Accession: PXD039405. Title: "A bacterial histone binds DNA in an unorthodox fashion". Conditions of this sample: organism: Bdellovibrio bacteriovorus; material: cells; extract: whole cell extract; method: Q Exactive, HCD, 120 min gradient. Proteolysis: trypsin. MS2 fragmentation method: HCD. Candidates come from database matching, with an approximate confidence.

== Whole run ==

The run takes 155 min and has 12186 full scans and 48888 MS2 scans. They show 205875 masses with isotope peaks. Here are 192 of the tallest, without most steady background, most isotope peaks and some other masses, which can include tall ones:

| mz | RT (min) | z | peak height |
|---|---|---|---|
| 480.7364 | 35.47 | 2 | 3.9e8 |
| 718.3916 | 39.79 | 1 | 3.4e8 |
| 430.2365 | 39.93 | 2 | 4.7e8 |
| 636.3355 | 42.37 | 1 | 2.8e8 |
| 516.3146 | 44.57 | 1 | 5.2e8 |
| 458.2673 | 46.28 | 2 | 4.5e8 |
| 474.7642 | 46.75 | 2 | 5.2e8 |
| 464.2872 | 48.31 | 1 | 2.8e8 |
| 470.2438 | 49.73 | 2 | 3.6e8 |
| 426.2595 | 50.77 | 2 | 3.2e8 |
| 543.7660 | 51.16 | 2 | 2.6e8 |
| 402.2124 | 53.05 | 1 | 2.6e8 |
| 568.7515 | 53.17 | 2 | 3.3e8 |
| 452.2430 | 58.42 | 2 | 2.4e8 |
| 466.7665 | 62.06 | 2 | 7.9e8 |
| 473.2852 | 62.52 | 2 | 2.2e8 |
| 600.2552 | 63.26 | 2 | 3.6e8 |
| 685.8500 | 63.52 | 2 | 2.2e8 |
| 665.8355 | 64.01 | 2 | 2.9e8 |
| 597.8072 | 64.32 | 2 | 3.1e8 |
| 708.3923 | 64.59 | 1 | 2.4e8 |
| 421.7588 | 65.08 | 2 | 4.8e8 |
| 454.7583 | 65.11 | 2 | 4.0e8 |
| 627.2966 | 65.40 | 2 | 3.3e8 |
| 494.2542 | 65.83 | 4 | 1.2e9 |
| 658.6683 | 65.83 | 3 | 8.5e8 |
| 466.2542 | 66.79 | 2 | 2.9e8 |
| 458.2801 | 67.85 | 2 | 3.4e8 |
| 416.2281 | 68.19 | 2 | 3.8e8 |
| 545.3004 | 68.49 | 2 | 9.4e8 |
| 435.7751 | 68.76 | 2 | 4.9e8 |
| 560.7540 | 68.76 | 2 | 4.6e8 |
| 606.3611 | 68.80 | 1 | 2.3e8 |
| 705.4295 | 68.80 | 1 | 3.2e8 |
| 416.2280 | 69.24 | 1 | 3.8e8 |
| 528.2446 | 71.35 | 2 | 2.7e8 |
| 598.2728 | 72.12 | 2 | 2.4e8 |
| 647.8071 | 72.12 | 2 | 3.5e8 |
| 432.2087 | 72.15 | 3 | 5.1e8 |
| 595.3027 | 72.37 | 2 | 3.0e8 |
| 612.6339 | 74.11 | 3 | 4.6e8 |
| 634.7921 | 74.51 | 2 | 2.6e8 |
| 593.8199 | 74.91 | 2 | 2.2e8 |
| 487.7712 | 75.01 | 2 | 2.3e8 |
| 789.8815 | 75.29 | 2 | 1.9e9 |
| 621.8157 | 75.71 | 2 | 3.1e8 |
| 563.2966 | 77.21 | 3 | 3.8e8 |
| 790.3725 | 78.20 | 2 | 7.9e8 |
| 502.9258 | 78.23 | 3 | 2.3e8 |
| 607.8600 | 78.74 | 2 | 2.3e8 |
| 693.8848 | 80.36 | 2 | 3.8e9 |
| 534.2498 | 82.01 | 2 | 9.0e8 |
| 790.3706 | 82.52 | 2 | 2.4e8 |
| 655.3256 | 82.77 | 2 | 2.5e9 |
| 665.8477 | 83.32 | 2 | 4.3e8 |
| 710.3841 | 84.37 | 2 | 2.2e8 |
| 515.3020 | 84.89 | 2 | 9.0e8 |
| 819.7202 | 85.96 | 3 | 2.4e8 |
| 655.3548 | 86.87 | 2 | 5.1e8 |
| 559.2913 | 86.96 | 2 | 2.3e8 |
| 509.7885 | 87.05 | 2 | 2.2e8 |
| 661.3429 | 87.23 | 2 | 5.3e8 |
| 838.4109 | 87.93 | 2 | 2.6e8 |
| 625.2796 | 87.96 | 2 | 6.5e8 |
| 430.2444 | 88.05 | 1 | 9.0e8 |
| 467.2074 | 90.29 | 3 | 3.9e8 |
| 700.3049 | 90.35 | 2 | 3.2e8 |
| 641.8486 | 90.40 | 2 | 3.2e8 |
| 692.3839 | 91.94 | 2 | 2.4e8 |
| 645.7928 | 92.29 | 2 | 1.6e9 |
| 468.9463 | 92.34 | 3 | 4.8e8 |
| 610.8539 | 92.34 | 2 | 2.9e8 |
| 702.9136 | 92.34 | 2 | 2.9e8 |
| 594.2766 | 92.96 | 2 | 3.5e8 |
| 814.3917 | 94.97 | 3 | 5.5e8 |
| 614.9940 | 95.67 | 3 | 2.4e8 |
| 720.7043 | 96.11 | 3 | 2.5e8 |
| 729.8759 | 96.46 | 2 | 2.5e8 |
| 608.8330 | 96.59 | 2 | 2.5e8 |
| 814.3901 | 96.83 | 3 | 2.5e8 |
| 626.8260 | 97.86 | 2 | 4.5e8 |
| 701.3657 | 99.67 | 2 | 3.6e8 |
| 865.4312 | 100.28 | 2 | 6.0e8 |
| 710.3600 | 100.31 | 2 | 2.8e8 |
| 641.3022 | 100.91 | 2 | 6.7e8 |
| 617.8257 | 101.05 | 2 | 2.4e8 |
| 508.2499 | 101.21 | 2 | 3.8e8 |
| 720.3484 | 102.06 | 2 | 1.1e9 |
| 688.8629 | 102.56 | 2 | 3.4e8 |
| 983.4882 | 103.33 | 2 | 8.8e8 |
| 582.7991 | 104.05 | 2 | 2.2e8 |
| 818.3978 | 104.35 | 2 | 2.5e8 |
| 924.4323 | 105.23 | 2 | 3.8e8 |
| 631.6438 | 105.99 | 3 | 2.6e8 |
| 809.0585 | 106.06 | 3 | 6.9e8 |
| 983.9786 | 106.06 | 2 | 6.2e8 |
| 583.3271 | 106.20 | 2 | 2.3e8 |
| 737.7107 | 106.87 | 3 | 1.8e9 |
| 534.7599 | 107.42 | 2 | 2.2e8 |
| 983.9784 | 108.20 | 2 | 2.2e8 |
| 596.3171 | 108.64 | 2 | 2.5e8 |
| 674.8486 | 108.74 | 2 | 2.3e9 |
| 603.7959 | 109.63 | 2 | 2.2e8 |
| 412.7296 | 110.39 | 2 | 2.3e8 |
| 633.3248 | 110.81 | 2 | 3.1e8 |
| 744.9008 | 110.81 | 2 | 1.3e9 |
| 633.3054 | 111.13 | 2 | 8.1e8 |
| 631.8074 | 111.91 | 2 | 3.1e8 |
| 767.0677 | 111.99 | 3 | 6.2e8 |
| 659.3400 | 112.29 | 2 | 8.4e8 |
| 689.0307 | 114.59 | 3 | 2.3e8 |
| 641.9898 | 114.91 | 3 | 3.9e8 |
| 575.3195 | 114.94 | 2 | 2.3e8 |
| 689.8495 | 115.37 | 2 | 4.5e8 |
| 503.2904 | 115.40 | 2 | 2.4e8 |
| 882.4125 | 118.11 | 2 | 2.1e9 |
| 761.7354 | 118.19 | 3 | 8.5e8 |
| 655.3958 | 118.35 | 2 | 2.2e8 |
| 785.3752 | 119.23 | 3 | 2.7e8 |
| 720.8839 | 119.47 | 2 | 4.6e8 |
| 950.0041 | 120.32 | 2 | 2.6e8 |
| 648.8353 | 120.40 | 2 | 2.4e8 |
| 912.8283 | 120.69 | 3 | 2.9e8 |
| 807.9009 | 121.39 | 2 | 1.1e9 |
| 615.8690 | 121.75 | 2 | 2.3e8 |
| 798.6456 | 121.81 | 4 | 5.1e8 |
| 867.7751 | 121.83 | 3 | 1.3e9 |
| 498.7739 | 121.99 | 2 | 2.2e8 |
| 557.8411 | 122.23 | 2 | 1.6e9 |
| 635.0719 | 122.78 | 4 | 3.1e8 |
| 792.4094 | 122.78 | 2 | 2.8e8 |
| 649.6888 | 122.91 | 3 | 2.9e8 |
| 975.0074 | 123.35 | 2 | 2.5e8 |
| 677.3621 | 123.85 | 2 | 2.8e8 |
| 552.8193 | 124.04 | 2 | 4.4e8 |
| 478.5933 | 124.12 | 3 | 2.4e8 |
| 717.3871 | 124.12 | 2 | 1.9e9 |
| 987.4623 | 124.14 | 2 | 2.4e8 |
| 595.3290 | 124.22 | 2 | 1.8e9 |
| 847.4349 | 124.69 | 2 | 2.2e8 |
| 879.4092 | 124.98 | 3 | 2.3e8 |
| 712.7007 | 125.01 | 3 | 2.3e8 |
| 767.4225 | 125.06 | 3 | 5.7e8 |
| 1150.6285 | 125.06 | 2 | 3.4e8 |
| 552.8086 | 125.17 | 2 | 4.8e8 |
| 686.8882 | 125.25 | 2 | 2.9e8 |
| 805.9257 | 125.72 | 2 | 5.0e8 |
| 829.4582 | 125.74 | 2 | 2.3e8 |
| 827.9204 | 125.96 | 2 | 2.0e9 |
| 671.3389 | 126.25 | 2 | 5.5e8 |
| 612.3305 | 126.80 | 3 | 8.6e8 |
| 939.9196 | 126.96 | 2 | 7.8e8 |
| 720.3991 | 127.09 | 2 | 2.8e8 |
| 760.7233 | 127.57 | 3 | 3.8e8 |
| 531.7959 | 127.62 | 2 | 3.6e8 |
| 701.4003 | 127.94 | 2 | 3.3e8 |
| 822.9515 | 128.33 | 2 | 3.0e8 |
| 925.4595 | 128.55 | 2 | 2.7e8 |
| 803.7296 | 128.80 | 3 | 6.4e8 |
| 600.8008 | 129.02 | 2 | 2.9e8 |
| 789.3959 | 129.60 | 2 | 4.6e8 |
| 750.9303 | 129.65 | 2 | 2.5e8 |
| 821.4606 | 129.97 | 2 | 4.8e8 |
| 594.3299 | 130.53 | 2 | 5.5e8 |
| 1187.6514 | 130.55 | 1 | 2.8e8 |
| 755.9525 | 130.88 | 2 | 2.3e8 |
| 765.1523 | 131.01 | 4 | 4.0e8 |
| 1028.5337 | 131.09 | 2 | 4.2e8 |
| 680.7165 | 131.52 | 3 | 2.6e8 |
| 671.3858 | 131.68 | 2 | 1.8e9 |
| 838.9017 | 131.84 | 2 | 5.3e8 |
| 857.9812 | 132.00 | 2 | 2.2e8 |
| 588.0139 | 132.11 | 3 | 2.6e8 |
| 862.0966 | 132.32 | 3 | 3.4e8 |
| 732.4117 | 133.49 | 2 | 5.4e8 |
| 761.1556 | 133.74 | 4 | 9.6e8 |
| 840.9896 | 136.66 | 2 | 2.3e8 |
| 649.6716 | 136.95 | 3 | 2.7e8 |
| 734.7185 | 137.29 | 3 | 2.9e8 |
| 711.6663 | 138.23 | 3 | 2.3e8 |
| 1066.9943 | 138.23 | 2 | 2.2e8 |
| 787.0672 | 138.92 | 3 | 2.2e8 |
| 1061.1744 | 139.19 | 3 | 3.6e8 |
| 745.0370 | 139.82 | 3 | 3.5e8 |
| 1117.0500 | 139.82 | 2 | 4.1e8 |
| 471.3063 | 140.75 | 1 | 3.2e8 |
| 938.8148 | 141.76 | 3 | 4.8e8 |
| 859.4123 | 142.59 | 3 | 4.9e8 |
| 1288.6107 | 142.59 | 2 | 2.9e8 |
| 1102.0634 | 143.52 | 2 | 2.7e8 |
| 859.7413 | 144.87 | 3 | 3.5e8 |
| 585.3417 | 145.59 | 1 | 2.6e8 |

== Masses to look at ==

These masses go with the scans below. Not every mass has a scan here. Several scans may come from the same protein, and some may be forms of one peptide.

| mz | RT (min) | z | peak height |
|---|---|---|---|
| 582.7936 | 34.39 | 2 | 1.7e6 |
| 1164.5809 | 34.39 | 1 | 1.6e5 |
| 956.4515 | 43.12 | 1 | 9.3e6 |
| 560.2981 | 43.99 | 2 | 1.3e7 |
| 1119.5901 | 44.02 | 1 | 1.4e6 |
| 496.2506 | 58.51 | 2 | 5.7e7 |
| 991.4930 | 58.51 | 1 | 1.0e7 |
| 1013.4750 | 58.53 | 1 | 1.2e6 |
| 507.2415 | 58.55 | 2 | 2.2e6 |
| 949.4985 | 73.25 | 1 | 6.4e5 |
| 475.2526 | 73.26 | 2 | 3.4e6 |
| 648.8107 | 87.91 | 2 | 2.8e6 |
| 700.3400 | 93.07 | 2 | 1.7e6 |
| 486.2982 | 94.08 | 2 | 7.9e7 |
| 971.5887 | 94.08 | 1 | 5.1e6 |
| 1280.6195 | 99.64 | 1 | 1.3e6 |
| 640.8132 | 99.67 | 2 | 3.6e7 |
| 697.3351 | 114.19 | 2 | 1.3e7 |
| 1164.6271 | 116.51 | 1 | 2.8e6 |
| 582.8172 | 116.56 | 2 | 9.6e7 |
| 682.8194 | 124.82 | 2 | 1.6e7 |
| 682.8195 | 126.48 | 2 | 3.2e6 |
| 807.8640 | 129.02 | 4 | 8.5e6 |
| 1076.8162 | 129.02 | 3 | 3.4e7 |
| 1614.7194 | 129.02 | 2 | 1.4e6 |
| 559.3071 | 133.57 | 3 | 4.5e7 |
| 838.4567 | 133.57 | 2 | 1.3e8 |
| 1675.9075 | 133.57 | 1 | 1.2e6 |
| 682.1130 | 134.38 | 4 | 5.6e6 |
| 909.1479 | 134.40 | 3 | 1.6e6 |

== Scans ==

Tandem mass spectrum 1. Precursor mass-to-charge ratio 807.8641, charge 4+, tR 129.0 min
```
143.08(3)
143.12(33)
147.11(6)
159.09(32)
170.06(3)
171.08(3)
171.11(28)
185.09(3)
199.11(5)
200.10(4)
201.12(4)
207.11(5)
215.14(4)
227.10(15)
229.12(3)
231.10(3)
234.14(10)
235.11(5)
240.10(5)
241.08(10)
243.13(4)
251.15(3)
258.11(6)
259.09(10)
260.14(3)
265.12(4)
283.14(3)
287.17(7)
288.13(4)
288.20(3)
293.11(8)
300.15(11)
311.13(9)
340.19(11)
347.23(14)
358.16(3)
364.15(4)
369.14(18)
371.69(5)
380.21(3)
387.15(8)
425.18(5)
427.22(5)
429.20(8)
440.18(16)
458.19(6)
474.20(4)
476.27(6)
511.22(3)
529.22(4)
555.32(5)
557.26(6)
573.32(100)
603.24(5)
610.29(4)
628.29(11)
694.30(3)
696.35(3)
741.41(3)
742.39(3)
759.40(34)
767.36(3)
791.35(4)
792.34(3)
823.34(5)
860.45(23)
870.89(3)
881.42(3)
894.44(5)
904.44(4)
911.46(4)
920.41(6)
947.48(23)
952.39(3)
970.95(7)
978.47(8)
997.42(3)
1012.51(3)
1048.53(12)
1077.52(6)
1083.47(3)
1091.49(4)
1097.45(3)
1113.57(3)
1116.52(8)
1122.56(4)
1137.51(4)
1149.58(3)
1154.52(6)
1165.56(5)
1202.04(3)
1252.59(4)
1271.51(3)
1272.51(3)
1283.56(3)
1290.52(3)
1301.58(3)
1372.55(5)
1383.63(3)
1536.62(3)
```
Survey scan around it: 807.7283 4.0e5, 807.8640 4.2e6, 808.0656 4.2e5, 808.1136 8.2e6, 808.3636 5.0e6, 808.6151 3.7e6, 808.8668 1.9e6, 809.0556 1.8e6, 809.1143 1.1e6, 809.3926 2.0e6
Proposed sequence: AVEEQAYEFFDFHESSYTTSTWPELSK (confident)
From: Restriction endonuclease type I HsdR N-terminal domain-containing protein (Bd2673, Q6MJU5)
What each peak is: {"y(1)+": 147.11, "y(2)+": 234.14, "y(3)+": 347.23, "y(4)+": 476.27, "y(5)+": 573.32, "y(5)++": 287.17, "y(6)+": 759.40, "y(6)++": 380.21, "y(7)+": 860.45, "y(8)+": 947.48, "y(9)+": 1048.53, "y(10)+": 1149.58, "b(2)+": 171.11, "b(3)+": 300.15, "b(4)+": 429.20, "b(5)+": 557.26, "b(6)+": 628.29, "b(7)+": 791.35, "y(5)-H2O+": 555.32, "y(6)-NH3++": 371.69, "b(6)-H2O+": 610.29, "a(2)+": 143.12, "int. PE-CO": 199.11, "int. QA": 200.10, "int. LS": 201.12, "int. AY-CO": 207.11, "int. EL-CO": 215.14, "int. PE": 227.10, "int. VE": 229.12, "int. EE-CO": 231.10, "int. AY": 235.11, "int. EQ-H2O": 240.10, "int. EE-H2O": 241.08, "int. EL": 243.13, "int. EQ": 258.11, "int. EE": 259.09, "int. TW-CO": 260.14, "int. YT": 265.12, "int. TW": 288.13, "int. YE": 293.11, "int. PEL": 340.19, "int. AYE": 364.15, "int. EEQ-H2O": 369.14, "int. EEQ": 387.15, "int. PELS": 427.22, "int. YEF": 440.18, "int. EEQA": 458.19, "int. AYEF": 511.22, "imm. W": 159.09}

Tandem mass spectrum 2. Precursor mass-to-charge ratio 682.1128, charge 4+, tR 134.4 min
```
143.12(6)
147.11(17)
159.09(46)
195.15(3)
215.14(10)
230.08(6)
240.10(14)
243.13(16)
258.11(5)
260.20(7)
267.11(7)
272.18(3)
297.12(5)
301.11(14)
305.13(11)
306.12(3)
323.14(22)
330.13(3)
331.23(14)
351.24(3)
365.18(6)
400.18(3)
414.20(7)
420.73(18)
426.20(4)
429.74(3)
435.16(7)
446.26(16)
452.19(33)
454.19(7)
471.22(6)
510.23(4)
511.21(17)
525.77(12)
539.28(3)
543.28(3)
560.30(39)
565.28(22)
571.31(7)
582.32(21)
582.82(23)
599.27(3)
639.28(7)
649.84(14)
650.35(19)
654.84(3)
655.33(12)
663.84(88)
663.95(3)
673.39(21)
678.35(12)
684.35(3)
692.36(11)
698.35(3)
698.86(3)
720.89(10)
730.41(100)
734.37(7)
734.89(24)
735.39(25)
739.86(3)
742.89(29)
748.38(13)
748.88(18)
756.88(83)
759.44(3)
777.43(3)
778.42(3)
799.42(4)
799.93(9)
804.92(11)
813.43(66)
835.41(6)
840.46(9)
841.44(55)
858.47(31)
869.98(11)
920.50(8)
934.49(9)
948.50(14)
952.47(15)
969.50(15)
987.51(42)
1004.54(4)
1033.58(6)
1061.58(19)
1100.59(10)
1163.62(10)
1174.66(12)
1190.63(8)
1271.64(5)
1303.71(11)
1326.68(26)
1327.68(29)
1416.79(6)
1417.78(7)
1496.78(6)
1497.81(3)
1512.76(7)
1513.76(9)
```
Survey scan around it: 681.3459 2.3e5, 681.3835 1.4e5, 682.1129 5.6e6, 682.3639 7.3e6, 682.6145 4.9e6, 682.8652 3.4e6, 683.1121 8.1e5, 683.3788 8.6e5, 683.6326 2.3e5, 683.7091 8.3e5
Proposed sequence: ANHEILTDRLYWLLEQGLNDAIK (confident)
From: Restriction endonuclease type I HsdR N-terminal domain-containing protein (Bd2673, Q6MJU5)
What each peak is: {"y(1)+": 147.11, "y(2)+": 260.20, "y(3)+": 331.23, "y(4)+": 446.26, "y(5)+": 560.30, "y(6)+": 673.39, "y(7)+": 730.41, "y(8)+": 858.47, "y(8)++": 429.74, "y(9)+": 987.51, "y(10)+": 1100.59, "b(3)+": 323.14, "b(4)+": 452.19, "b(5)+": 565.28, "b(6)+": 678.35, "b(9)++": 525.77, "b(10)+": 1163.62, "b(11)+": 1326.68, "b(11)++": 663.84, "b(12)+": 1512.76, "b(12)++": 756.88, "b(13)++": 813.43, "b(14)++": 869.98, "b(15)++": 934.49, "y(5)-NH3+": 543.28, "y(8)-H2O+": 840.46, "y(8)-NH3+": 841.44, "y(8)-H2O++": 420.73, "y(9)-H2O+": 969.50, "b(3)-H2O+": 305.13, "b(3)-NH3+": 306.12, "b(4)-NH3+": 435.16, "b(11)-H2O++": 654.84, "b(11)-NH3++": 655.33, "b(12)-NH3++": 748.38, "b(13)-NH3++": 804.92, "int. LT": 215.14, "int. ND": 230.08, "int. EQ-H2O": 240.10, "int. EI": 243.13, "int. EQ": 258.11, "int. HE": 267.11, "int. NDA": 301.11, "int. GLND": 400.18, "int. LNDA": 414.20, "imm. W": 159.09, "b(12)-NH3++ isotope": 748.88, "b(11)+ isotope": 1327.68, "b(12)+ isotope": 1513.76}

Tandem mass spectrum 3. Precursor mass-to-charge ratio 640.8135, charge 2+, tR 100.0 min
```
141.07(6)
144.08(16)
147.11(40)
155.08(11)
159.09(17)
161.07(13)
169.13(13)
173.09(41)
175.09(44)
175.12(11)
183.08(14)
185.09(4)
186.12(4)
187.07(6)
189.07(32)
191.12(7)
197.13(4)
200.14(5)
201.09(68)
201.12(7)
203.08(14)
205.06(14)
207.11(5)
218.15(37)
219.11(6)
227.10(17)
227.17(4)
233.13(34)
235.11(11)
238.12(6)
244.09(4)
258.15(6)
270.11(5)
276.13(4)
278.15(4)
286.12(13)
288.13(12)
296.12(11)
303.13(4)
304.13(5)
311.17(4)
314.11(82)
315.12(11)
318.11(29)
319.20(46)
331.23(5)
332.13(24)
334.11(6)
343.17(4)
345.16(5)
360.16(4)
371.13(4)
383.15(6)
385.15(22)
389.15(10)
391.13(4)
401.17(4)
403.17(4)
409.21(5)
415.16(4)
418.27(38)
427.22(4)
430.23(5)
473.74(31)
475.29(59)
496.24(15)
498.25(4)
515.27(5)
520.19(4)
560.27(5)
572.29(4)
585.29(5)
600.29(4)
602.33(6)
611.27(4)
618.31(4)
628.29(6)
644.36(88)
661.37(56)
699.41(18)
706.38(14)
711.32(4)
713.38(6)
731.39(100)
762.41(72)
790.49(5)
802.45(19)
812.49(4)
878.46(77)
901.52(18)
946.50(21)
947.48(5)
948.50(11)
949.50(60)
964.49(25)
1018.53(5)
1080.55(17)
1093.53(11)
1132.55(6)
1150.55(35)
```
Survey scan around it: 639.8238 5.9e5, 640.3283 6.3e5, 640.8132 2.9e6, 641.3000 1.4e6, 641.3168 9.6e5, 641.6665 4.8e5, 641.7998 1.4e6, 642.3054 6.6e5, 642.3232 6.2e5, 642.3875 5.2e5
Proposed sequence: EAMAFSPESLAK (confident)
From: Restriction endonuclease type I HsdR N-terminal domain-containing protein (Bd2673, Q6MJU5)
What each peak is: {"y(1)+": 147.11, "y(2)+": 218.15, "y(3)+": 331.23, "y(4)+": 418.27, "y(6)+": 644.36, "y(7)+": 731.39, "y(8)+": 878.46, "y(9)+": 949.50, "y(10)+": 1080.55, "b(2)+": 201.09, "b(3)+": 332.13, "b(4)+": 403.17, "y(2)-H2O+": 200.14, "y(2)-NH3+": 201.12, "y(7)-H2O+": 713.38, "b(2)-H2O+": 183.08, "b(3)-H2O+": 314.11, "b(4)-H2O+": 385.15, "a(2)+": 173.09, "a(3)+": 304.13, "int. SP": 185.09, "int. AF-CO": 191.12, "int. AM": 203.08, "int. FS-CO": 207.11, "int. AF": 219.11, "int. PE": 227.10, "int. FS": 235.11, "int. SPES": 401.17, "int. PESL": 427.22, "int. PESLA": 498.25}

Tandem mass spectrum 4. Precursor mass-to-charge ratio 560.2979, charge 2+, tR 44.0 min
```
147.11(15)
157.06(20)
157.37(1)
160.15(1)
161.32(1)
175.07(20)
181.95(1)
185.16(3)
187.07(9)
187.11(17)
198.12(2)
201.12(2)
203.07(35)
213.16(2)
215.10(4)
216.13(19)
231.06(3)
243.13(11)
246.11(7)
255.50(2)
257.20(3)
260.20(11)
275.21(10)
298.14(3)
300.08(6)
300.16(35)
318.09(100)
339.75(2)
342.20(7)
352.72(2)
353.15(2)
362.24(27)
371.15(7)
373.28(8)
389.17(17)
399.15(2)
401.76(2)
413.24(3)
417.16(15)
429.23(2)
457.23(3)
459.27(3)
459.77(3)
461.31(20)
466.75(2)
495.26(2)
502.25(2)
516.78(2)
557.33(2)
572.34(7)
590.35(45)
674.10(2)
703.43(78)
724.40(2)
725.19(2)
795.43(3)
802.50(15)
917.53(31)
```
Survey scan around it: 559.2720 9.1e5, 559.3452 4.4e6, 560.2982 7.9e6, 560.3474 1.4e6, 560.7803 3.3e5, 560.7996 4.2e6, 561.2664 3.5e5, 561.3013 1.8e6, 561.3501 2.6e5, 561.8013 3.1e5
Proposed sequence: SDDVIEVSKK (confident)
From: Restriction endonuclease type I HsdR N-terminal domain-containing protein (Bd2673, Q6MJU5)
What each peak is: {"y(1)+": 147.11, "y(2)+": 275.21, "y(3)+": 362.24, "y(4)+": 461.31, "y(5)+": 590.35, "y(6)+": 703.43, "y(7)+": 802.50, "y(7)++": 401.76, "y(8)+": 917.53, "y(8)++": 459.27, "y(9)++": 516.78, "b(2)+": 203.07, "b(3)+": 318.09, "b(4)+": 417.16, "y(2)-H2O+": 257.20, "y(5)-H2O+": 572.34, "b(3)-H2O+": 300.08, "b(4)-H2O+": 399.15, "a(2)+": 175.07, "a(4)+": 389.17, "int. VI-CO": 185.16, "int. VS": 187.11, "int. SK-H2O": 198.12, "int. VI": 213.16, "int. DV": 215.10, "int. SK": 216.13, "int. DD": 231.06, "int. IE": 243.13, "int. VIE": 342.20, "int. IEVS": 429.23, "int. DVIE": 457.23}

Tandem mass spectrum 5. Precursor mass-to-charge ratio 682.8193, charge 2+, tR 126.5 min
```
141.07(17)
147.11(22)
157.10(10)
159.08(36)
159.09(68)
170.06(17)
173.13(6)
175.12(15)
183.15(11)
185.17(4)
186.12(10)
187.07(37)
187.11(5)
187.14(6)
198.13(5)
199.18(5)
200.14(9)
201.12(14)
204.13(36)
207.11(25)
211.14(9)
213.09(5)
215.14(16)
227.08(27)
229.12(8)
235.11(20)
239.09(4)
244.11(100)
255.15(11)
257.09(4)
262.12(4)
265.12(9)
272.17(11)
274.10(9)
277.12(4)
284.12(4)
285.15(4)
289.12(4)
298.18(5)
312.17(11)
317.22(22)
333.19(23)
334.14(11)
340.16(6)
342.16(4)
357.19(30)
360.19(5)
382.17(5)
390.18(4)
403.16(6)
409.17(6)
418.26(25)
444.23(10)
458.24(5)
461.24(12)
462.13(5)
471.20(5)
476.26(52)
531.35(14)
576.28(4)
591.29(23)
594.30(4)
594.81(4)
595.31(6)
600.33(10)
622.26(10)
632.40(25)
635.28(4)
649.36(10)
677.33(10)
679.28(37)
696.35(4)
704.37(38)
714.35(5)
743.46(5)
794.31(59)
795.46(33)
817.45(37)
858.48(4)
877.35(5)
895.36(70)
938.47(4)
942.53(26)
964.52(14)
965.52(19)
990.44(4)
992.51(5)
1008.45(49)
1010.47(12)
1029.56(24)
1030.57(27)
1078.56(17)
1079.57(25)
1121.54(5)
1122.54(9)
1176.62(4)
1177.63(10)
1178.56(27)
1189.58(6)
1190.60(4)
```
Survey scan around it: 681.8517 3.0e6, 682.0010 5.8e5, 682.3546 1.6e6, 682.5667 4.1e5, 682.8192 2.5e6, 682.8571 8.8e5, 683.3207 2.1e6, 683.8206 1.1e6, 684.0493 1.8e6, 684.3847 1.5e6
Proposed sequence: WGILTN(+0.98)GC(+57.02)EWK (confident)
From: Restriction endonuclease type I HsdR N-terminal domain-containing protein (Bd2673, Q6MJU5)
What each peak is: {"y(1)+": 147.11, "y(2)+": 333.19, "y(4)+": 622.26, "y(5)+": 679.28, "y(6)+": 794.31, "y(7)+": 895.36, "y(8)+": 1008.45, "y(10)+": 1178.56, "b(2)+": 244.11, "b(3)+": 357.19, "y(3)-H2O+": 444.23, "y(7)-H2O+": 877.35, "y(8)-H2O+": 990.44, "int. TN(+0.98)G": 274.10, "int. N(+0.98)GC(+57.02)E": 462.13, "imm. W": 159.09}

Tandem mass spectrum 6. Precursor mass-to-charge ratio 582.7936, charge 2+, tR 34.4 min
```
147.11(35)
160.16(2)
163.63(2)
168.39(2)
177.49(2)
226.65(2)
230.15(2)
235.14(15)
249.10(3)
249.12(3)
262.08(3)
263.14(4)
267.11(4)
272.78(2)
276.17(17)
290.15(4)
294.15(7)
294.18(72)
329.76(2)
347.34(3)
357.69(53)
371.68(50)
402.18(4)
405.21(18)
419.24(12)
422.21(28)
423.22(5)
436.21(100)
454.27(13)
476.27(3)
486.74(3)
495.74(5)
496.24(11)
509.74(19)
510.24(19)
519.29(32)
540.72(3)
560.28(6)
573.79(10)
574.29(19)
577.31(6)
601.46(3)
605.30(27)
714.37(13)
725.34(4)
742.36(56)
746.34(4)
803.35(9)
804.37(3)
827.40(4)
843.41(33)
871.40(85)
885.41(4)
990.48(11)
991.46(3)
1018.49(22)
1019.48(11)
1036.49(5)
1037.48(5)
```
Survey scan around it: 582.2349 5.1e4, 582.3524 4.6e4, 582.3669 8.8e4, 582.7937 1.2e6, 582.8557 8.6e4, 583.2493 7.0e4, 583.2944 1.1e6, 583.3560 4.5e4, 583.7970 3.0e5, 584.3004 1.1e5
Proposed sequence: YVRGEHEFK (confident)
From: Restriction endonuclease type I HsdR N-terminal domain-containing protein (Bd2673, Q6MJU5)
What each peak is: {"y(1)+": 147.11, "y(2)+": 294.18, "y(3)+": 423.22, "y(4)+": 560.28, "y(6)+": 746.34, "b(2)+": 263.14, "b(3)+": 419.24, "b(4)+": 476.27, "b(5)+": 605.30, "b(6)+": 742.36, "b(6)++": 371.68, "b(7)+": 871.40, "b(7)++": 436.21, "b(8)++": 509.74, "y(2)-H2O+": 276.17, "y(3)-H2O+": 405.21, "y(7)-NH3+": 885.41, "b(5)-H2O++": 294.15, "b(6)-NH3+": 725.34, "a(2)+": 235.14, "a(5)+": 577.31, "a(7)+": 843.41, "precursor-H2O++": 573.79, "int. EH-H2O": 249.10, "int. EH": 267.11, "b(8)++ isotope": 510.24}

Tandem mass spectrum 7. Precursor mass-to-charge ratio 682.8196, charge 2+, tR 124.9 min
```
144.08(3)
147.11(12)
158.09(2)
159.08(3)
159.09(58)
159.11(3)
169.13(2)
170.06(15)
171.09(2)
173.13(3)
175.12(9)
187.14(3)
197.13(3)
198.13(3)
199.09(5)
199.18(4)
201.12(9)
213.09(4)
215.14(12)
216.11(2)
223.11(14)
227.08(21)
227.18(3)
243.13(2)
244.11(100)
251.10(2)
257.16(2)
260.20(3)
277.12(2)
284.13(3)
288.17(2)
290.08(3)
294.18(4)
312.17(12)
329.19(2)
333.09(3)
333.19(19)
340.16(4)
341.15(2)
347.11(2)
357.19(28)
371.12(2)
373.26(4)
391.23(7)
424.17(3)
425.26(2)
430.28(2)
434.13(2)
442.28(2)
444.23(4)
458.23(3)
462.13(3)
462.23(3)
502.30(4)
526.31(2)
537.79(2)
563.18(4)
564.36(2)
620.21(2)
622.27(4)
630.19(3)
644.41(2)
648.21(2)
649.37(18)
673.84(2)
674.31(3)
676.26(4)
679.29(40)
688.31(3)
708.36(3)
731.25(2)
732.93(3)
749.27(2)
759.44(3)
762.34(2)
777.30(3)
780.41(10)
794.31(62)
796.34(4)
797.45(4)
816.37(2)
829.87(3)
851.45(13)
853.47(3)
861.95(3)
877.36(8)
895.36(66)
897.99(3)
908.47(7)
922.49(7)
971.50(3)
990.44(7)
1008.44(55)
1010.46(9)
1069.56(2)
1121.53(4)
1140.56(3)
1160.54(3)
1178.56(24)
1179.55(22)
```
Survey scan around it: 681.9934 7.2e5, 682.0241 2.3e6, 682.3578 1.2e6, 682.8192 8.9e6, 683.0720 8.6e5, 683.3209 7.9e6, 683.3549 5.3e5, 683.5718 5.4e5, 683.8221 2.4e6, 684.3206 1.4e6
Same precursor as scan 5, but 2 min earlier. The peaks in common include scan 5's y(1)+, y(2)+, y(4)+, y(5)+, y(6)+, y(7)+, y(8)+ and y(10)+.
Proposed sequence: WGILTN(+0.98)GC(+57.02)EWK (confident)
From: Restriction endonuclease type I HsdR N-terminal domain-containing protein (Bd2673, Q6MJU5)
What each peak is: {"y(1)+": 147.11, "y(2)+": 333.19, "y(3)+": 462.23, "y(4)+": 622.27, "y(5)+": 679.29, "y(6)+": 794.31, "y(7)+": 895.36, "y(8)+": 1008.44, "y(9)+": 1121.53, "y(10)+": 1178.56, "b(2)+": 244.11, "b(3)+": 357.19, "y(3)-H2O+": 444.23, "y(7)-H2O+": 877.36, "y(8)-H2O+": 990.44, "y(10)-H2O+": 1160.54, "a(2)+": 216.11, "a(3)+": 329.19, "precursor-NH3++": 674.31, "int. LT-CO": 187.14, "int. LT-H2O": 197.13, "int. IL-CO": 199.18, "int. LT": 215.14, "int. IL": 227.18, "int. C(+57.02)E": 290.08, "int. N(+0.98)GC(+57.02)": 333.09, "int. TN(+0.98)GC(+57.02)": 434.13, "int. N(+0.98)GC(+57.02)E": 462.13, "imm. W": 159.09}

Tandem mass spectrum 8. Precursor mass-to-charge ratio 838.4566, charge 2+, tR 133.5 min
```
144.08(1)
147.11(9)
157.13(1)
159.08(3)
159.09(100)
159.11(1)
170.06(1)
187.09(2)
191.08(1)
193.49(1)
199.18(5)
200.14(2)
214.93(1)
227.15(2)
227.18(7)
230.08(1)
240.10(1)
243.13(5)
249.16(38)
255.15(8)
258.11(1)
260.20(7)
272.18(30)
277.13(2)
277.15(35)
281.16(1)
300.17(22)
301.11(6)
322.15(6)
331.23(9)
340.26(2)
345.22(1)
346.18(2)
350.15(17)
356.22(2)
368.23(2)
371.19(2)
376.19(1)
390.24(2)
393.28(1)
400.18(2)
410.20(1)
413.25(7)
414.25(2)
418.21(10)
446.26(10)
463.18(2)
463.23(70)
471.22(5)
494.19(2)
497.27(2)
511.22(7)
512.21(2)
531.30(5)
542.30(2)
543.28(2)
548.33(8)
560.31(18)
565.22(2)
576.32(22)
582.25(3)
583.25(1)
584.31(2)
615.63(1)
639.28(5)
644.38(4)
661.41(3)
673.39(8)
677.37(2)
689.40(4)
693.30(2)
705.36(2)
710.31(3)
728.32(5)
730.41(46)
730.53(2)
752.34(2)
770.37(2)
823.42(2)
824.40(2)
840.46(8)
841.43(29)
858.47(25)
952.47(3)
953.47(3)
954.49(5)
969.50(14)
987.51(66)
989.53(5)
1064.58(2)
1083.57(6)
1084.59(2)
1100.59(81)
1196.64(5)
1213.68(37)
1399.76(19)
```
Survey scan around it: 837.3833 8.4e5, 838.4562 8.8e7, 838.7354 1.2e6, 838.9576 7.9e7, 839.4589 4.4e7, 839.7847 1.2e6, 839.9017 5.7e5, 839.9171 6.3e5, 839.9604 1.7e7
Relative to scan 2, the neutral mass is about 1049.52 Da lighter. Recurring here: scan 2's y(3)+, y(4)+, y(5)+, y(6)+, y(7)+, y(8)+, y(9)+ and y(10)+. Shifted by that mass: that scan's b(11)+ to 277.15 (b(2)+ here), b(12)+ to 463.23 (b(3)+ here).
Proposed sequence: LYWLLEQGLNDAIK (confident)
From: Restriction endonuclease type I HsdR N-terminal domain-containing protein (Bd2673, Q6MJU5)
What each peak is: {"y(1)+": 147.11, "y(2)+": 260.20, "y(3)+": 331.23, "y(4)+": 446.26, "y(5)+": 560.31, "y(6)+": 673.39, "y(7)+": 730.41, "y(8)+": 858.47, "y(9)+": 987.51, "y(10)+": 1100.59, "y(11)+": 1213.68, "y(12)+": 1399.76, "b(2)+": 277.15, "b(3)+": 463.23, "b(4)+": 576.32, "b(5)+": 689.40, "y(5)-H2O+": 542.30, "y(5)-NH3+": 543.28, "y(8)-H2O+": 840.46, "y(8)-NH3+": 841.43, "y(9)-H2O+": 969.50, "y(10)-NH3+": 1083.57, "a(2)+": 249.16, "a(4)+": 548.33, "a(5)+": 661.41, "int. LL-CO": 199.18, "int. LL": 227.18, "int. ND": 230.08, "int. EQ-H2O": 240.10, "int. LE": 243.13, "int. EQ": 258.11, "int. WL-CO": 272.18, "int. WL": 300.17, "int. NDA": 301.11, "int. YW-CO": 322.15, "int. YW": 350.15, "int. LLE": 356.22, "int. LEQ": 371.19, "int. GLND": 400.18, "int. WLL": 413.25, "imm. W": 159.09}

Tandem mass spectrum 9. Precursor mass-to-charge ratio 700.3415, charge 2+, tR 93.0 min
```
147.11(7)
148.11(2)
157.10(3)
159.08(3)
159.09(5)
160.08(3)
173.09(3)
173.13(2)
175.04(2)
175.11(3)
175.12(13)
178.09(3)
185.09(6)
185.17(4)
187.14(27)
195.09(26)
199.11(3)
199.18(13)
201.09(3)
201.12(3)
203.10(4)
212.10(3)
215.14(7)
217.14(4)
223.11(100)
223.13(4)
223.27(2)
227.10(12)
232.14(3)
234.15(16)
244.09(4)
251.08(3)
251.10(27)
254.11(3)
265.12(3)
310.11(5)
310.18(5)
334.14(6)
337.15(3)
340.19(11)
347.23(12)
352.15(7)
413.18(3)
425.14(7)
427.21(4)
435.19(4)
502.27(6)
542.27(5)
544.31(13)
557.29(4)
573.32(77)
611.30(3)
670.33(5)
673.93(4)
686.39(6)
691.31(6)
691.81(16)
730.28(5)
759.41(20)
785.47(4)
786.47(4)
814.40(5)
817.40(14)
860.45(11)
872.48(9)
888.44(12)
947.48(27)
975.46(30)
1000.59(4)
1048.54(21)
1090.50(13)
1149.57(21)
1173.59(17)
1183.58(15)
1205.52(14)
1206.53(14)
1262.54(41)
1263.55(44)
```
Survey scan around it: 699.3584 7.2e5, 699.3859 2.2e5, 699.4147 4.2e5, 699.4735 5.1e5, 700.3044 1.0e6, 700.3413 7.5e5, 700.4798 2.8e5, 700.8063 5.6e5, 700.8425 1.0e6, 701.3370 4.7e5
Against scan 1, this peptide measures about 1828.76 Da lighter. Shared peaks include that scan's y(2)+, y(3)+, y(5)+, y(6)+, y(7)+, y(8)+, y(9)+ and y(10)+.
Proposed sequence: SYTTSTWPELSK (confident)
From: Restriction endonuclease type I HsdR N-terminal domain-containing protein (Bd2673, Q6MJU5)
What each peak is: {"y(1)+": 147.11, "y(2)+": 234.15, "y(3)+": 347.23, "y(5)+": 573.32, "y(6)+": 759.41, "y(7)+": 860.45, "y(8)+": 947.48, "y(9)+": 1048.54, "y(10)+": 1149.57, "b(2)+": 251.10, "b(3)+": 352.15, "b(3)-H2O+": 334.14, "b(4)-H2O+": 435.19, "a(2)+": 223.11, "int. LS-CO": 173.13, "int. TT-CO": 175.11, "int. TT-H2O": 185.09, "int. PE-CO": 199.11, "int. LS": 201.12, "int. TT": 203.10, "int. PE": 227.10, "int. YT": 265.12, "int. PEL": 340.19, "int. WPE": 413.18, "imm. W": 159.09}

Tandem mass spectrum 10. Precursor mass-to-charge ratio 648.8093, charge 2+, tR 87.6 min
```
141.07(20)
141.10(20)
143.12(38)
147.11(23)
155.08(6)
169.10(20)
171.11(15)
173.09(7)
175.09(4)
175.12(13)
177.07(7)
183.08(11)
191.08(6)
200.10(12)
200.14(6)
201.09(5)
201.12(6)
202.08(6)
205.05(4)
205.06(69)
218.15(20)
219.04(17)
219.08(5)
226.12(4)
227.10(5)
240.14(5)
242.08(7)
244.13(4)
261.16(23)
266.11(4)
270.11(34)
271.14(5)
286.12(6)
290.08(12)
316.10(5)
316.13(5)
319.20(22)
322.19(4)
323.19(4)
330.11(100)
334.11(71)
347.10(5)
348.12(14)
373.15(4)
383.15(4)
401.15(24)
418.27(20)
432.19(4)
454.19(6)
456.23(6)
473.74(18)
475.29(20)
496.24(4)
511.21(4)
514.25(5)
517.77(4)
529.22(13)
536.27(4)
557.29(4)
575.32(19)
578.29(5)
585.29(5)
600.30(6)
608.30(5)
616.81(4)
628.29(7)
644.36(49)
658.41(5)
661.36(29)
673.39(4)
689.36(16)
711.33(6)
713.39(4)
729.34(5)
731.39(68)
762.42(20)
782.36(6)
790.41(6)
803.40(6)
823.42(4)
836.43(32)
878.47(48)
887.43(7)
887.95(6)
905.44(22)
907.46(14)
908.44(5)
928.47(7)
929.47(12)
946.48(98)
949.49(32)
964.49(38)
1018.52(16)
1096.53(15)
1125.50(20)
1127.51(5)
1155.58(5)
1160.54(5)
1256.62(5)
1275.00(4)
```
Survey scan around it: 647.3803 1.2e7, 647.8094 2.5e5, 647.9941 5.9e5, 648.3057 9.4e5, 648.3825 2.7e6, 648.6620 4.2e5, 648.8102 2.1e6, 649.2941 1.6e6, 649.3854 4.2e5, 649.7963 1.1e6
Relative to scan 3, this peptide measures about 15.99 Da heavier. Shared peaks include scan 3's b(2)+, y(1)+, y(2)+, y(4)+, y(6)+, y(7)+, y(8)+ and y(9)+. Moved by the same mass: scan 3's b(3)+ to 348.12, y(10)+ to 1096.53.
Proposed sequence: EAM(+15.99)AFSPESLAK (confident)
From: Restriction endonuclease type I HsdR N-terminal domain-containing protein (Bd2673, Q6MJU5)
What each peak is: {"y(1)+": 147.11, "y(2)+": 218.15, "y(4)+": 418.27, "y(6)+": 644.36, "y(7)+": 731.39, "y(8)+": 878.47, "y(9)+": 949.49, "y(10)+": 1096.53, "b(2)+": 201.09, "b(3)+": 348.12, "y(2)-H2O+": 200.14, "y(2)-NH3+": 201.12, "y(7)-H2O+": 713.39, "b(2)-H2O+": 183.08, "b(3)-H2O+": 330.11, "b(4)-H2O+": 401.15, "a(2)+": 173.09, "precursor-CH4SO++": 616.81}

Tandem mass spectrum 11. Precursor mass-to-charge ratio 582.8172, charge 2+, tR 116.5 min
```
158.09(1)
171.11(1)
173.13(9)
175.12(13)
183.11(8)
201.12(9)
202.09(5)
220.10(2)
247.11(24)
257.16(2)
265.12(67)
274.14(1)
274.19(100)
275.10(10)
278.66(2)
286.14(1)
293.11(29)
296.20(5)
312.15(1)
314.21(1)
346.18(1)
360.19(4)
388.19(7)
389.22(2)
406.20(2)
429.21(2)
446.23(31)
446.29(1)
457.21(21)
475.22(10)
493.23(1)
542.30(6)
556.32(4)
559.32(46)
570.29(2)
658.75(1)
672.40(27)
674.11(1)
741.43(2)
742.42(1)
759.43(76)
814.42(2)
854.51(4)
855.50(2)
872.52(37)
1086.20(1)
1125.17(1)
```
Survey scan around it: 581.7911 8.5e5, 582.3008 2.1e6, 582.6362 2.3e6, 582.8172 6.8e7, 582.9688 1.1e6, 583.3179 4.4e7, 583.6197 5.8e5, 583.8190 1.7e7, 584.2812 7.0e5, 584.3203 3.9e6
Proposed sequence: EYLSLIGDVR (confident)
From: Restriction endonuclease type I HsdR N-terminal domain-containing protein (Bd2673, Q6MJU5)
What each peak is: {"y(1)+": 175.12, "y(2)+": 274.19, "y(3)+": 389.22, "y(4)+": 446.23, "y(5)+": 559.32, "y(6)+": 672.40, "y(7)+": 759.43, "y(8)+": 872.52, "b(2)+": 293.11, "b(3)+": 406.20, "b(4)+": 493.23, "y(1)-NH3+": 158.09, "y(2)-NH3+": 257.16, "y(4)-NH3+": 429.21, "y(5)-NH3+": 542.30, "y(7)-H2O+": 741.43, "y(8)-H2O+": 854.51, "b(2)-H2O+": 275.10, "b(3)-H2O+": 388.19, "b(4)-H2O+": 475.22, "a(2)+": 265.12, "int. IG": 171.11, "int. LS-CO": 173.13, "int. LS-H2O": 183.11, "int. LS": 201.12, "int. IGD": 286.14, "int. LSL-H2O": 296.20, "int. LSL": 314.21}

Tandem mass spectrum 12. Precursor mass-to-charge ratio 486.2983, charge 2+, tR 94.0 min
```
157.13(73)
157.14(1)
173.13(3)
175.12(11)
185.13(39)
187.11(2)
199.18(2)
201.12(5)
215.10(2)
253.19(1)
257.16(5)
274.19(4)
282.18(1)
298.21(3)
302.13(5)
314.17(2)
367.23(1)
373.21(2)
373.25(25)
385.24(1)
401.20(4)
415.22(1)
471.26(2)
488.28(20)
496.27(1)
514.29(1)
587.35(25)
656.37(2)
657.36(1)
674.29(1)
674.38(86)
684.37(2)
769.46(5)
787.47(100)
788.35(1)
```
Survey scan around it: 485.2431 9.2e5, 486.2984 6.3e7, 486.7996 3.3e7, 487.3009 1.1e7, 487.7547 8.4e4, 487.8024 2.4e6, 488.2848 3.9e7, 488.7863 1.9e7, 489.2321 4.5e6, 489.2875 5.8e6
Proposed sequence: AILSVDVVR (confident)
From: Restriction endonuclease type I HsdR N-terminal domain-containing protein (Bd2673, Q6MJU5)
What each peak is: {"y(1)+": 175.12, "y(2)+": 274.19, "y(3)+": 373.25, "y(4)+": 488.28, "y(5)+": 587.35, "y(6)+": 674.38, "y(7)+": 787.47, "b(2)+": 185.13, "b(3)+": 298.21, "b(4)+": 385.24, "y(2)-NH3+": 257.16, "y(4)-NH3+": 471.26, "y(6)-H2O+": 656.37, "y(6)-NH3+": 657.36, "y(7)-H2O+": 769.46, "b(4)-H2O+": 367.23, "a(2)+": 157.13, "int. LS-CO": 173.13, "int. SV": 187.11, "int. LS": 201.12, "int. VD": 215.10, "int. SVD": 302.13, "int. VDV": 314.17, "int. SVDV": 401.20, "int. LSVD": 415.22}

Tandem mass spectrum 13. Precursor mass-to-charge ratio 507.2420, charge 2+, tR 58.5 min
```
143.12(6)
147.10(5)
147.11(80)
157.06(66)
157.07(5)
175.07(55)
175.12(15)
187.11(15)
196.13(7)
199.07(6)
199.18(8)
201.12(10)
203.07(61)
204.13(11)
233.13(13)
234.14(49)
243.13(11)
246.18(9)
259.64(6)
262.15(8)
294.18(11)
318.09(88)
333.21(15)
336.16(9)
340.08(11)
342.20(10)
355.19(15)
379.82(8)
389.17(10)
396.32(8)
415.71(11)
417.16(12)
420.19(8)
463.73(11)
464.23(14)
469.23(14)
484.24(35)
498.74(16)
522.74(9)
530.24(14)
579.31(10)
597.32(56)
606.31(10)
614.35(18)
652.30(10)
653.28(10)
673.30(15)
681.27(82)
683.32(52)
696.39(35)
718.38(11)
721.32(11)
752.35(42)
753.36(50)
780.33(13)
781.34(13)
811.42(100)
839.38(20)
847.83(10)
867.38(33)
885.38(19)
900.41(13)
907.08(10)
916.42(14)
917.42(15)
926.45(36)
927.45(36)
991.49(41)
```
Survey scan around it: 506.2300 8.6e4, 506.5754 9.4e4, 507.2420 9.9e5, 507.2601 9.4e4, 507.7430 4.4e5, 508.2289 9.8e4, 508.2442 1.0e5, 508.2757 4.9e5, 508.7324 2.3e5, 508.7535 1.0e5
Against scan 4, this peptide measures about 106.11 Da lighter. Shared peaks include scan 4's b(2)+, b(3)+, b(4)+ and y(1)+. Moved by the same mass, divided by the ion's charge: scan 4's y(5)+ to 484.24 (y(4)+ here), y(6)+ to 597.32 (y(5)+ here), y(7)+ to 696.39 (y(6)+ here), y(8)+ to 811.42 (y(7)+ here), y(9)++ to 463.73 (y(8)++ here).
Proposed sequence: SDDVIEVSK + a sodium ion in place of a proton (+21.982 Da) (site open) (probable)
From: Restriction endonuclease type I HsdR N-terminal domain-containing protein (Bd2673, Q6MJU5)
What each peak is: {"y(1)+": 147.11, "y(2)+": 234.14, "y(3)+": 333.21, "y(4)+": 484.24, "y(5)+": 597.32, "y(6)+": 696.39, "y(7)+": 811.42, "y(8)+": 926.45, "y(8)++": 463.73, "b(2)+": 203.07, "b(3)+": 318.09, "b(4)+": 417.16, "b(5)+": 530.24, "b(6)+": 681.27, "b(7)+": 780.33, "b(8)+": 867.38, "y(5)-H2O+": 579.31, "a(2)+": 175.07, "a(4)+": 389.17, "a(6)+": 653.28, "a(7)+": 752.35, "precursor-NH3++": 498.74, "int. VS": 187.11, "y(8)+ isotope": 927.45}

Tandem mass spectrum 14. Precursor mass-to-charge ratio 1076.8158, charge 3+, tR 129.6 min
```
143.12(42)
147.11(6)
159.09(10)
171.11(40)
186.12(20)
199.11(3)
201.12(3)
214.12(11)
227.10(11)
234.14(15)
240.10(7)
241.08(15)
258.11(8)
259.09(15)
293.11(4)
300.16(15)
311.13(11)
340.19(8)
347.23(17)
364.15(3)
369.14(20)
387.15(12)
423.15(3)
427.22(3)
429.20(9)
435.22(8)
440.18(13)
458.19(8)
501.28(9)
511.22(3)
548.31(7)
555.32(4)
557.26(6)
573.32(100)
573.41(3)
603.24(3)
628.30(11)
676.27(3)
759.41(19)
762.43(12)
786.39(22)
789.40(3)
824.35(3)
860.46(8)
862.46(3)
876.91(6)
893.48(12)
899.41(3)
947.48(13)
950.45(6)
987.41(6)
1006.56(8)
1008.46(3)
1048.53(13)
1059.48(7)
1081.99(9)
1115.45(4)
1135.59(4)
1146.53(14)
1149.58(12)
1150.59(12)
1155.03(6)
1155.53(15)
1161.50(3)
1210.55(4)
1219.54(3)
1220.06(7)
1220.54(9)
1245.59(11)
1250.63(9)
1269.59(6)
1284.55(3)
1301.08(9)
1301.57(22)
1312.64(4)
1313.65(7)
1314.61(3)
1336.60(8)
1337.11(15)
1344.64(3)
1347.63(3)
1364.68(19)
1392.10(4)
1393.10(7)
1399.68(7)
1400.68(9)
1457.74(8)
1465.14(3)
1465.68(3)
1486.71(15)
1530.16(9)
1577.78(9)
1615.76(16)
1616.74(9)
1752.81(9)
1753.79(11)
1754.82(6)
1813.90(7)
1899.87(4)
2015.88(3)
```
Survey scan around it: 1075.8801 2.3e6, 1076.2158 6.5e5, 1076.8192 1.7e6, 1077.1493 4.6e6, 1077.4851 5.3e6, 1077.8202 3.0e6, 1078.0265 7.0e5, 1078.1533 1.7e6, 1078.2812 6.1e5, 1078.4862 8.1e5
The same neutral mass as scan 1, in a different charge state. Shared peaks include scan 1's y(2)+, y(3)+, y(5)+, y(6)+, y(7)+, y(8)+, y(9)+ and y(10)+.
Proposed sequence: AVEEQAYEFFDFHESSYTTSTWPELSK (confident)
From: Restriction endonuclease type I HsdR N-terminal domain-containing protein (Bd2673, Q6MJU5)
What each peak is: {"y(1)+": 147.11, "y(2)+": 234.14, "y(3)+": 347.23, "y(5)+": 573.32, "y(6)+": 759.41, "y(7)+": 860.46, "y(8)+": 947.48, "y(9)+": 1048.53, "y(10)+": 1149.58, "y(11)+": 1312.64, "y(12)+": 1399.68, "y(13)+": 1486.71, "y(14)+": 1615.76, "y(15)+": 1752.81, "y(15)++": 876.91, "y(16)+": 1899.87, "y(16)++": 950.45, "y(19)++": 1155.03, "y(20)++": 1219.54, "y(21)++": 1301.08, "y(22)++": 1336.60, "y(24)++": 1465.14, "b(2)+": 171.11, "b(3)+": 300.16, "b(4)+": 429.20, "b(5)+": 557.26, "b(6)+": 628.30, "y(5)-H2O+": 555.32, "y(19)-NH3++": 1146.53, "y(20)-H2O++": 1210.55, "y(23)-NH3++": 1392.10, "a(2)+": 143.12, "int. PE-CO": 199.11, "int. LS": 201.12, "int. PE": 227.10, "int. EQ-H2O": 240.10, "int. EE-H2O": 241.08, "int. EQ": 258.11, "int. EE": 259.09, "int. YE": 293.11, "int. PEL": 340.19, "int. AYE": 364.15, "int. EEQ-H2O": 369.14, "int. EEQ": 387.15, "int. PELS": 427.22, "int. YEF": 440.18, "int. EEQA": 458.19, "int. AYEF": 511.22, "imm. W": 159.09, "y(10)+ isotope": 1150.59, "y(19)++ isotope": 1155.53, "y(22)++ isotope": 1337.11, "y(12)+ isotope": 1400.68}

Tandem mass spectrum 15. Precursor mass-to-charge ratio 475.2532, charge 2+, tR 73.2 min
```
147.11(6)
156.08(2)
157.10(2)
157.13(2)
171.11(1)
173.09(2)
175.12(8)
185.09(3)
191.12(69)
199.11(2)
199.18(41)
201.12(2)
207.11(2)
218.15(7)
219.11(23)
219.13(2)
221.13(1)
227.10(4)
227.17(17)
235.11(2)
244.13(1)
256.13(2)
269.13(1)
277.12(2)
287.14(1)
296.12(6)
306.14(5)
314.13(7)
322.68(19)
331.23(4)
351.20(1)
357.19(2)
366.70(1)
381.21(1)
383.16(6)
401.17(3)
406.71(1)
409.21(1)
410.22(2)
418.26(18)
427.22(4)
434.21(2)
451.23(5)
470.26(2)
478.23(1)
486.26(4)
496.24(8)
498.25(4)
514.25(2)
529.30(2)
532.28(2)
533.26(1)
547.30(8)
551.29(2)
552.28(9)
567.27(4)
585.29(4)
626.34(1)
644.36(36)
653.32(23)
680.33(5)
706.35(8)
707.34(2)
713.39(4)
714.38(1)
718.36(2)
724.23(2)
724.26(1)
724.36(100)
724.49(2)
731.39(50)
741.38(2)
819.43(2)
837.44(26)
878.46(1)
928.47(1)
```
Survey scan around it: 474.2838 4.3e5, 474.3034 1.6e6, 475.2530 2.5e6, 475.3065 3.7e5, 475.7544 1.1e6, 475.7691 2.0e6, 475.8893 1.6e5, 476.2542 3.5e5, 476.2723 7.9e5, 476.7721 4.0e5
Relative to scan 3, this peptide measures about 331.12 Da lighter. Shared peaks include that scan's y(1)+, y(2)+, y(3)+, y(4)+, y(6)+, y(7)+ and y(8)+.
Proposed sequence: AFSPESLAK (confident)
From: Restriction endonuclease type I HsdR N-terminal domain-containing protein (Bd2673, Q6MJU5)
What each peak is: {"y(1)+": 147.11, "y(2)+": 218.15, "y(3)+": 331.23, "y(4)+": 418.26, "y(5)+": 547.30, "y(6)+": 644.36, "y(6)++": 322.68, "y(7)+": 731.39, "y(8)+": 878.46, "b(2)+": 219.11, "b(3)+": 306.14, "y(2)-NH3+": 201.12, "y(5)-H2O+": 529.30, "y(6)-H2O+": 626.34, "y(7)-H2O++": 357.19, "a(2)+": 191.12, "int. SP-CO": 157.10, "int. SP": 185.09, "int. PE-CO": 199.11, "int. FS-CO": 207.11, "int. PE": 227.10, "int. FS": 235.11, "int. SPE-H2O": 296.12, "int. SPE": 314.13, "int. SPES": 401.17, "int. PESL": 427.22, "int. PESLA": 498.25}

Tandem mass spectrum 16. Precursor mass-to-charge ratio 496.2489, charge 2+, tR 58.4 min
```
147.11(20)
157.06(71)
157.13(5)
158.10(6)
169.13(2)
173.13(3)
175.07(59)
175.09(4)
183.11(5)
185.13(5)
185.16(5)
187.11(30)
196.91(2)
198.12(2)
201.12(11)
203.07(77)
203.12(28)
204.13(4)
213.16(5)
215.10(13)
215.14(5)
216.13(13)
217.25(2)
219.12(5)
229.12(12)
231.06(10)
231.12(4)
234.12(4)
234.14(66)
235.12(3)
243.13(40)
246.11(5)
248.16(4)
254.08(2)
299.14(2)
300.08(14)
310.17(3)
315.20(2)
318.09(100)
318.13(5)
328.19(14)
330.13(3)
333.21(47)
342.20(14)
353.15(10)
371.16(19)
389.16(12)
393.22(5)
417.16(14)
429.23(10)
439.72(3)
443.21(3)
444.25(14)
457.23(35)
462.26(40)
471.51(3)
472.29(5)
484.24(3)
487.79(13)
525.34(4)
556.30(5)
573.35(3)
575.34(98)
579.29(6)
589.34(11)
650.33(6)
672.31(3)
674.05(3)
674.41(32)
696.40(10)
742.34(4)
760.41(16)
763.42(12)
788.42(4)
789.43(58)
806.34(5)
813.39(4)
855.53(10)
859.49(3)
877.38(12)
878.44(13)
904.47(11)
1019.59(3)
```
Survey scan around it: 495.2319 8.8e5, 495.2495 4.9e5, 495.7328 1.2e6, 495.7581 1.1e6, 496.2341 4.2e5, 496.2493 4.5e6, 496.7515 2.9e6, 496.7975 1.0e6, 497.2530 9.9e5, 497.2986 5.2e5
Relative to scan 13, this peptide measures about 21.99 Da lighter. The peaks in common include scan 13's b(2)+, b(3)+, b(4)+, y(1)+, y(2)+ and y(3)+. Shifted by that mass: that scan's y(4)+ to 462.26, y(5)+ to 575.34, y(6)+ to 674.41, y(7)+ to 789.43.
Proposed sequence: SDDVIEVSK (confident)
From: Restriction endonuclease type I HsdR N-terminal domain-containing protein (Bd2673, Q6MJU5)
What each peak is: {"y(1)+": 147.11, "y(2)+": 234.14, "y(3)+": 333.21, "y(4)+": 462.26, "y(5)+": 575.34, "y(6)+": 674.41, "y(7)+": 789.43, "b(2)+": 203.07, "b(3)+": 318.09, "b(4)+": 417.16, "y(2)-H2O+": 216.13, "y(3)-H2O+": 315.20, "y(4)-H2O+": 444.25, "b(3)-H2O+": 300.08, "a(2)+": 175.07, "a(4)+": 389.16, "int. VI-CO": 185.16, "int. VS": 187.11, "int. EV-CO": 201.12, "int. VI": 213.16, "int. DV": 215.10, "int. IE-CO": 215.14, "int. EV": 229.12, "int. DD": 231.06, "int. IE": 243.13, "int. DVI": 328.19, "int. DDV": 330.13, "int. VIE": 342.20, "int. IEVS": 429.23, "int. DVIE": 457.23}

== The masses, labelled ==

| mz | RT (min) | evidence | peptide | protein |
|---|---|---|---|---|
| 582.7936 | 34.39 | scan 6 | YVRGEHEFK | Restriction endonuclease type I HsdR N-terminal domain-containing protein (Q6MJU5) |
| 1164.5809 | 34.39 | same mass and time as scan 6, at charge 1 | YVRGEHEFK | Restriction endonuclease type I HsdR N-terminal domain-containing protein (Q6MJU5) |
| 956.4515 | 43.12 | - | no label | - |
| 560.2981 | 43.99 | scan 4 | SDDVIEVSKK | Restriction endonuclease type I HsdR N-terminal domain-containing protein (Q6MJU5) |
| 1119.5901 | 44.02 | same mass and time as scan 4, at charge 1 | SDDVIEVSKK | Restriction endonuclease type I HsdR N-terminal domain-containing protein (Q6MJU5) |
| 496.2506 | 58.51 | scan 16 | SDDVIEVSK | Restriction endonuclease type I HsdR N-terminal domain-containing protein (Q6MJU5) |
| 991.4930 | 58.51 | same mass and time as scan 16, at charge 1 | SDDVIEVSK | Restriction endonuclease type I HsdR N-terminal domain-containing protein (Q6MJU5) |
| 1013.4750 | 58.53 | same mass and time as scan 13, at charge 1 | SDDVIEVSK and a sodium ion in place of a proton (+21.982 Da), position not fixed by the fragments | Restriction endonuclease type I HsdR N-terminal domain-containing protein (Q6MJU5) |
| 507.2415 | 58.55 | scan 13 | SDDVIEVSK and a sodium ion in place of a proton (+21.982 Da), position not fixed by the fragments | Restriction endonuclease type I HsdR N-terminal domain-containing protein (Q6MJU5) |
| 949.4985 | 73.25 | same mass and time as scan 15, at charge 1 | AFSPESLAK | Restriction endonuclease type I HsdR N-terminal domain-containing protein (Q6MJU5) |
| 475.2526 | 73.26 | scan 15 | AFSPESLAK | Restriction endonuclease type I HsdR N-terminal domain-containing protein (Q6MJU5) |
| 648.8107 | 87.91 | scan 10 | EAM(+15.99)AFSPESLAK | Restriction endonuclease type I HsdR N-terminal domain-containing protein (Q6MJU5) |
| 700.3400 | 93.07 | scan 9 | SYTTSTWPELSK | Restriction endonuclease type I HsdR N-terminal domain-containing protein (Q6MJU5) |
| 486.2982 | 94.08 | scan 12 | AILSVDVVR | Restriction endonuclease type I HsdR N-terminal domain-containing protein (Q6MJU5) |
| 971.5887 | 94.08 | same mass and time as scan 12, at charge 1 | AILSVDVVR | Restriction endonuclease type I HsdR N-terminal domain-containing protein (Q6MJU5) |
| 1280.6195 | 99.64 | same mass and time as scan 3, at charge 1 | EAMAFSPESLAK | Restriction endonuclease type I HsdR N-terminal domain-containing protein (Q6MJU5) |
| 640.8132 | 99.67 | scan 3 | EAMAFSPESLAK | Restriction endonuclease type I HsdR N-terminal domain-containing protein (Q6MJU5) |
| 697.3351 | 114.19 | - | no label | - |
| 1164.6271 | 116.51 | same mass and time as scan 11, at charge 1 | EYLSLIGDVR | Restriction endonuclease type I HsdR N-terminal domain-containing protein (Q6MJU5) |
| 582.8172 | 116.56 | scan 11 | EYLSLIGDVR | Restriction endonuclease type I HsdR N-terminal domain-containing protein (Q6MJU5) |
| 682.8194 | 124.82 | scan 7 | WGILTN(+0.98)GC(+57.02)EWK | Restriction endonuclease type I HsdR N-terminal domain-containing protein (Q6MJU5) |
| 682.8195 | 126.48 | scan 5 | WGILTN(+0.98)GC(+57.02)EWK | Restriction endonuclease type I HsdR N-terminal domain-containing protein (Q6MJU5) |
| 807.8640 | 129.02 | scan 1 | AVEEQAYEFFDFHESSYTTSTWPELSK | Restriction endonuclease type I HsdR N-terminal domain-containing protein (Q6MJU5) |
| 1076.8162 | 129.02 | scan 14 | AVEEQAYEFFDFHESSYTTSTWPELSK | Restriction endonuclease type I HsdR N-terminal domain-containing protein (Q6MJU5) |
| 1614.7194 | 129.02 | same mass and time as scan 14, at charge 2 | AVEEQAYEFFDFHESSYTTSTWPELSK | Restriction endonuclease type I HsdR N-terminal domain-containing protein (Q6MJU5) |
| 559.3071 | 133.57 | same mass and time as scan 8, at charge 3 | LYWLLEQGLNDAIK | Restriction endonuclease type I HsdR N-terminal domain-containing protein (Q6MJU5) |
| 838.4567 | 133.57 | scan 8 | LYWLLEQGLNDAIK | Restriction endonuclease type I HsdR N-terminal domain-containing protein (Q6MJU5) |
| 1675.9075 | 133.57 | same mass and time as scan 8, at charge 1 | LYWLLEQGLNDAIK | Restriction endonuclease type I HsdR N-terminal domain-containing protein (Q6MJU5) |
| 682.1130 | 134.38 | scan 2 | ANHEILTDRLYWLLEQGLNDAIK | Restriction endonuclease type I HsdR N-terminal domain-containing protein (Q6MJU5) |
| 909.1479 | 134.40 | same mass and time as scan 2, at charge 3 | ANHEILTDRLYWLLEQGLNDAIK | Restriction endonuclease type I HsdR N-terminal domain-containing protein (Q6MJU5) |

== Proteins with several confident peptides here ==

- Scans 1, 2, 3, 4, 5, 6, 7, 8, 9, 10, 11, 12, 13, 14, 15 and 16: 12 peptides of Restriction endonuclease type I HsdR N-terminal domain-containing protein (Bd2673, Q6MJU5). These scans cover residues 109-129, 150-207 and 212-243 of its 305 residues.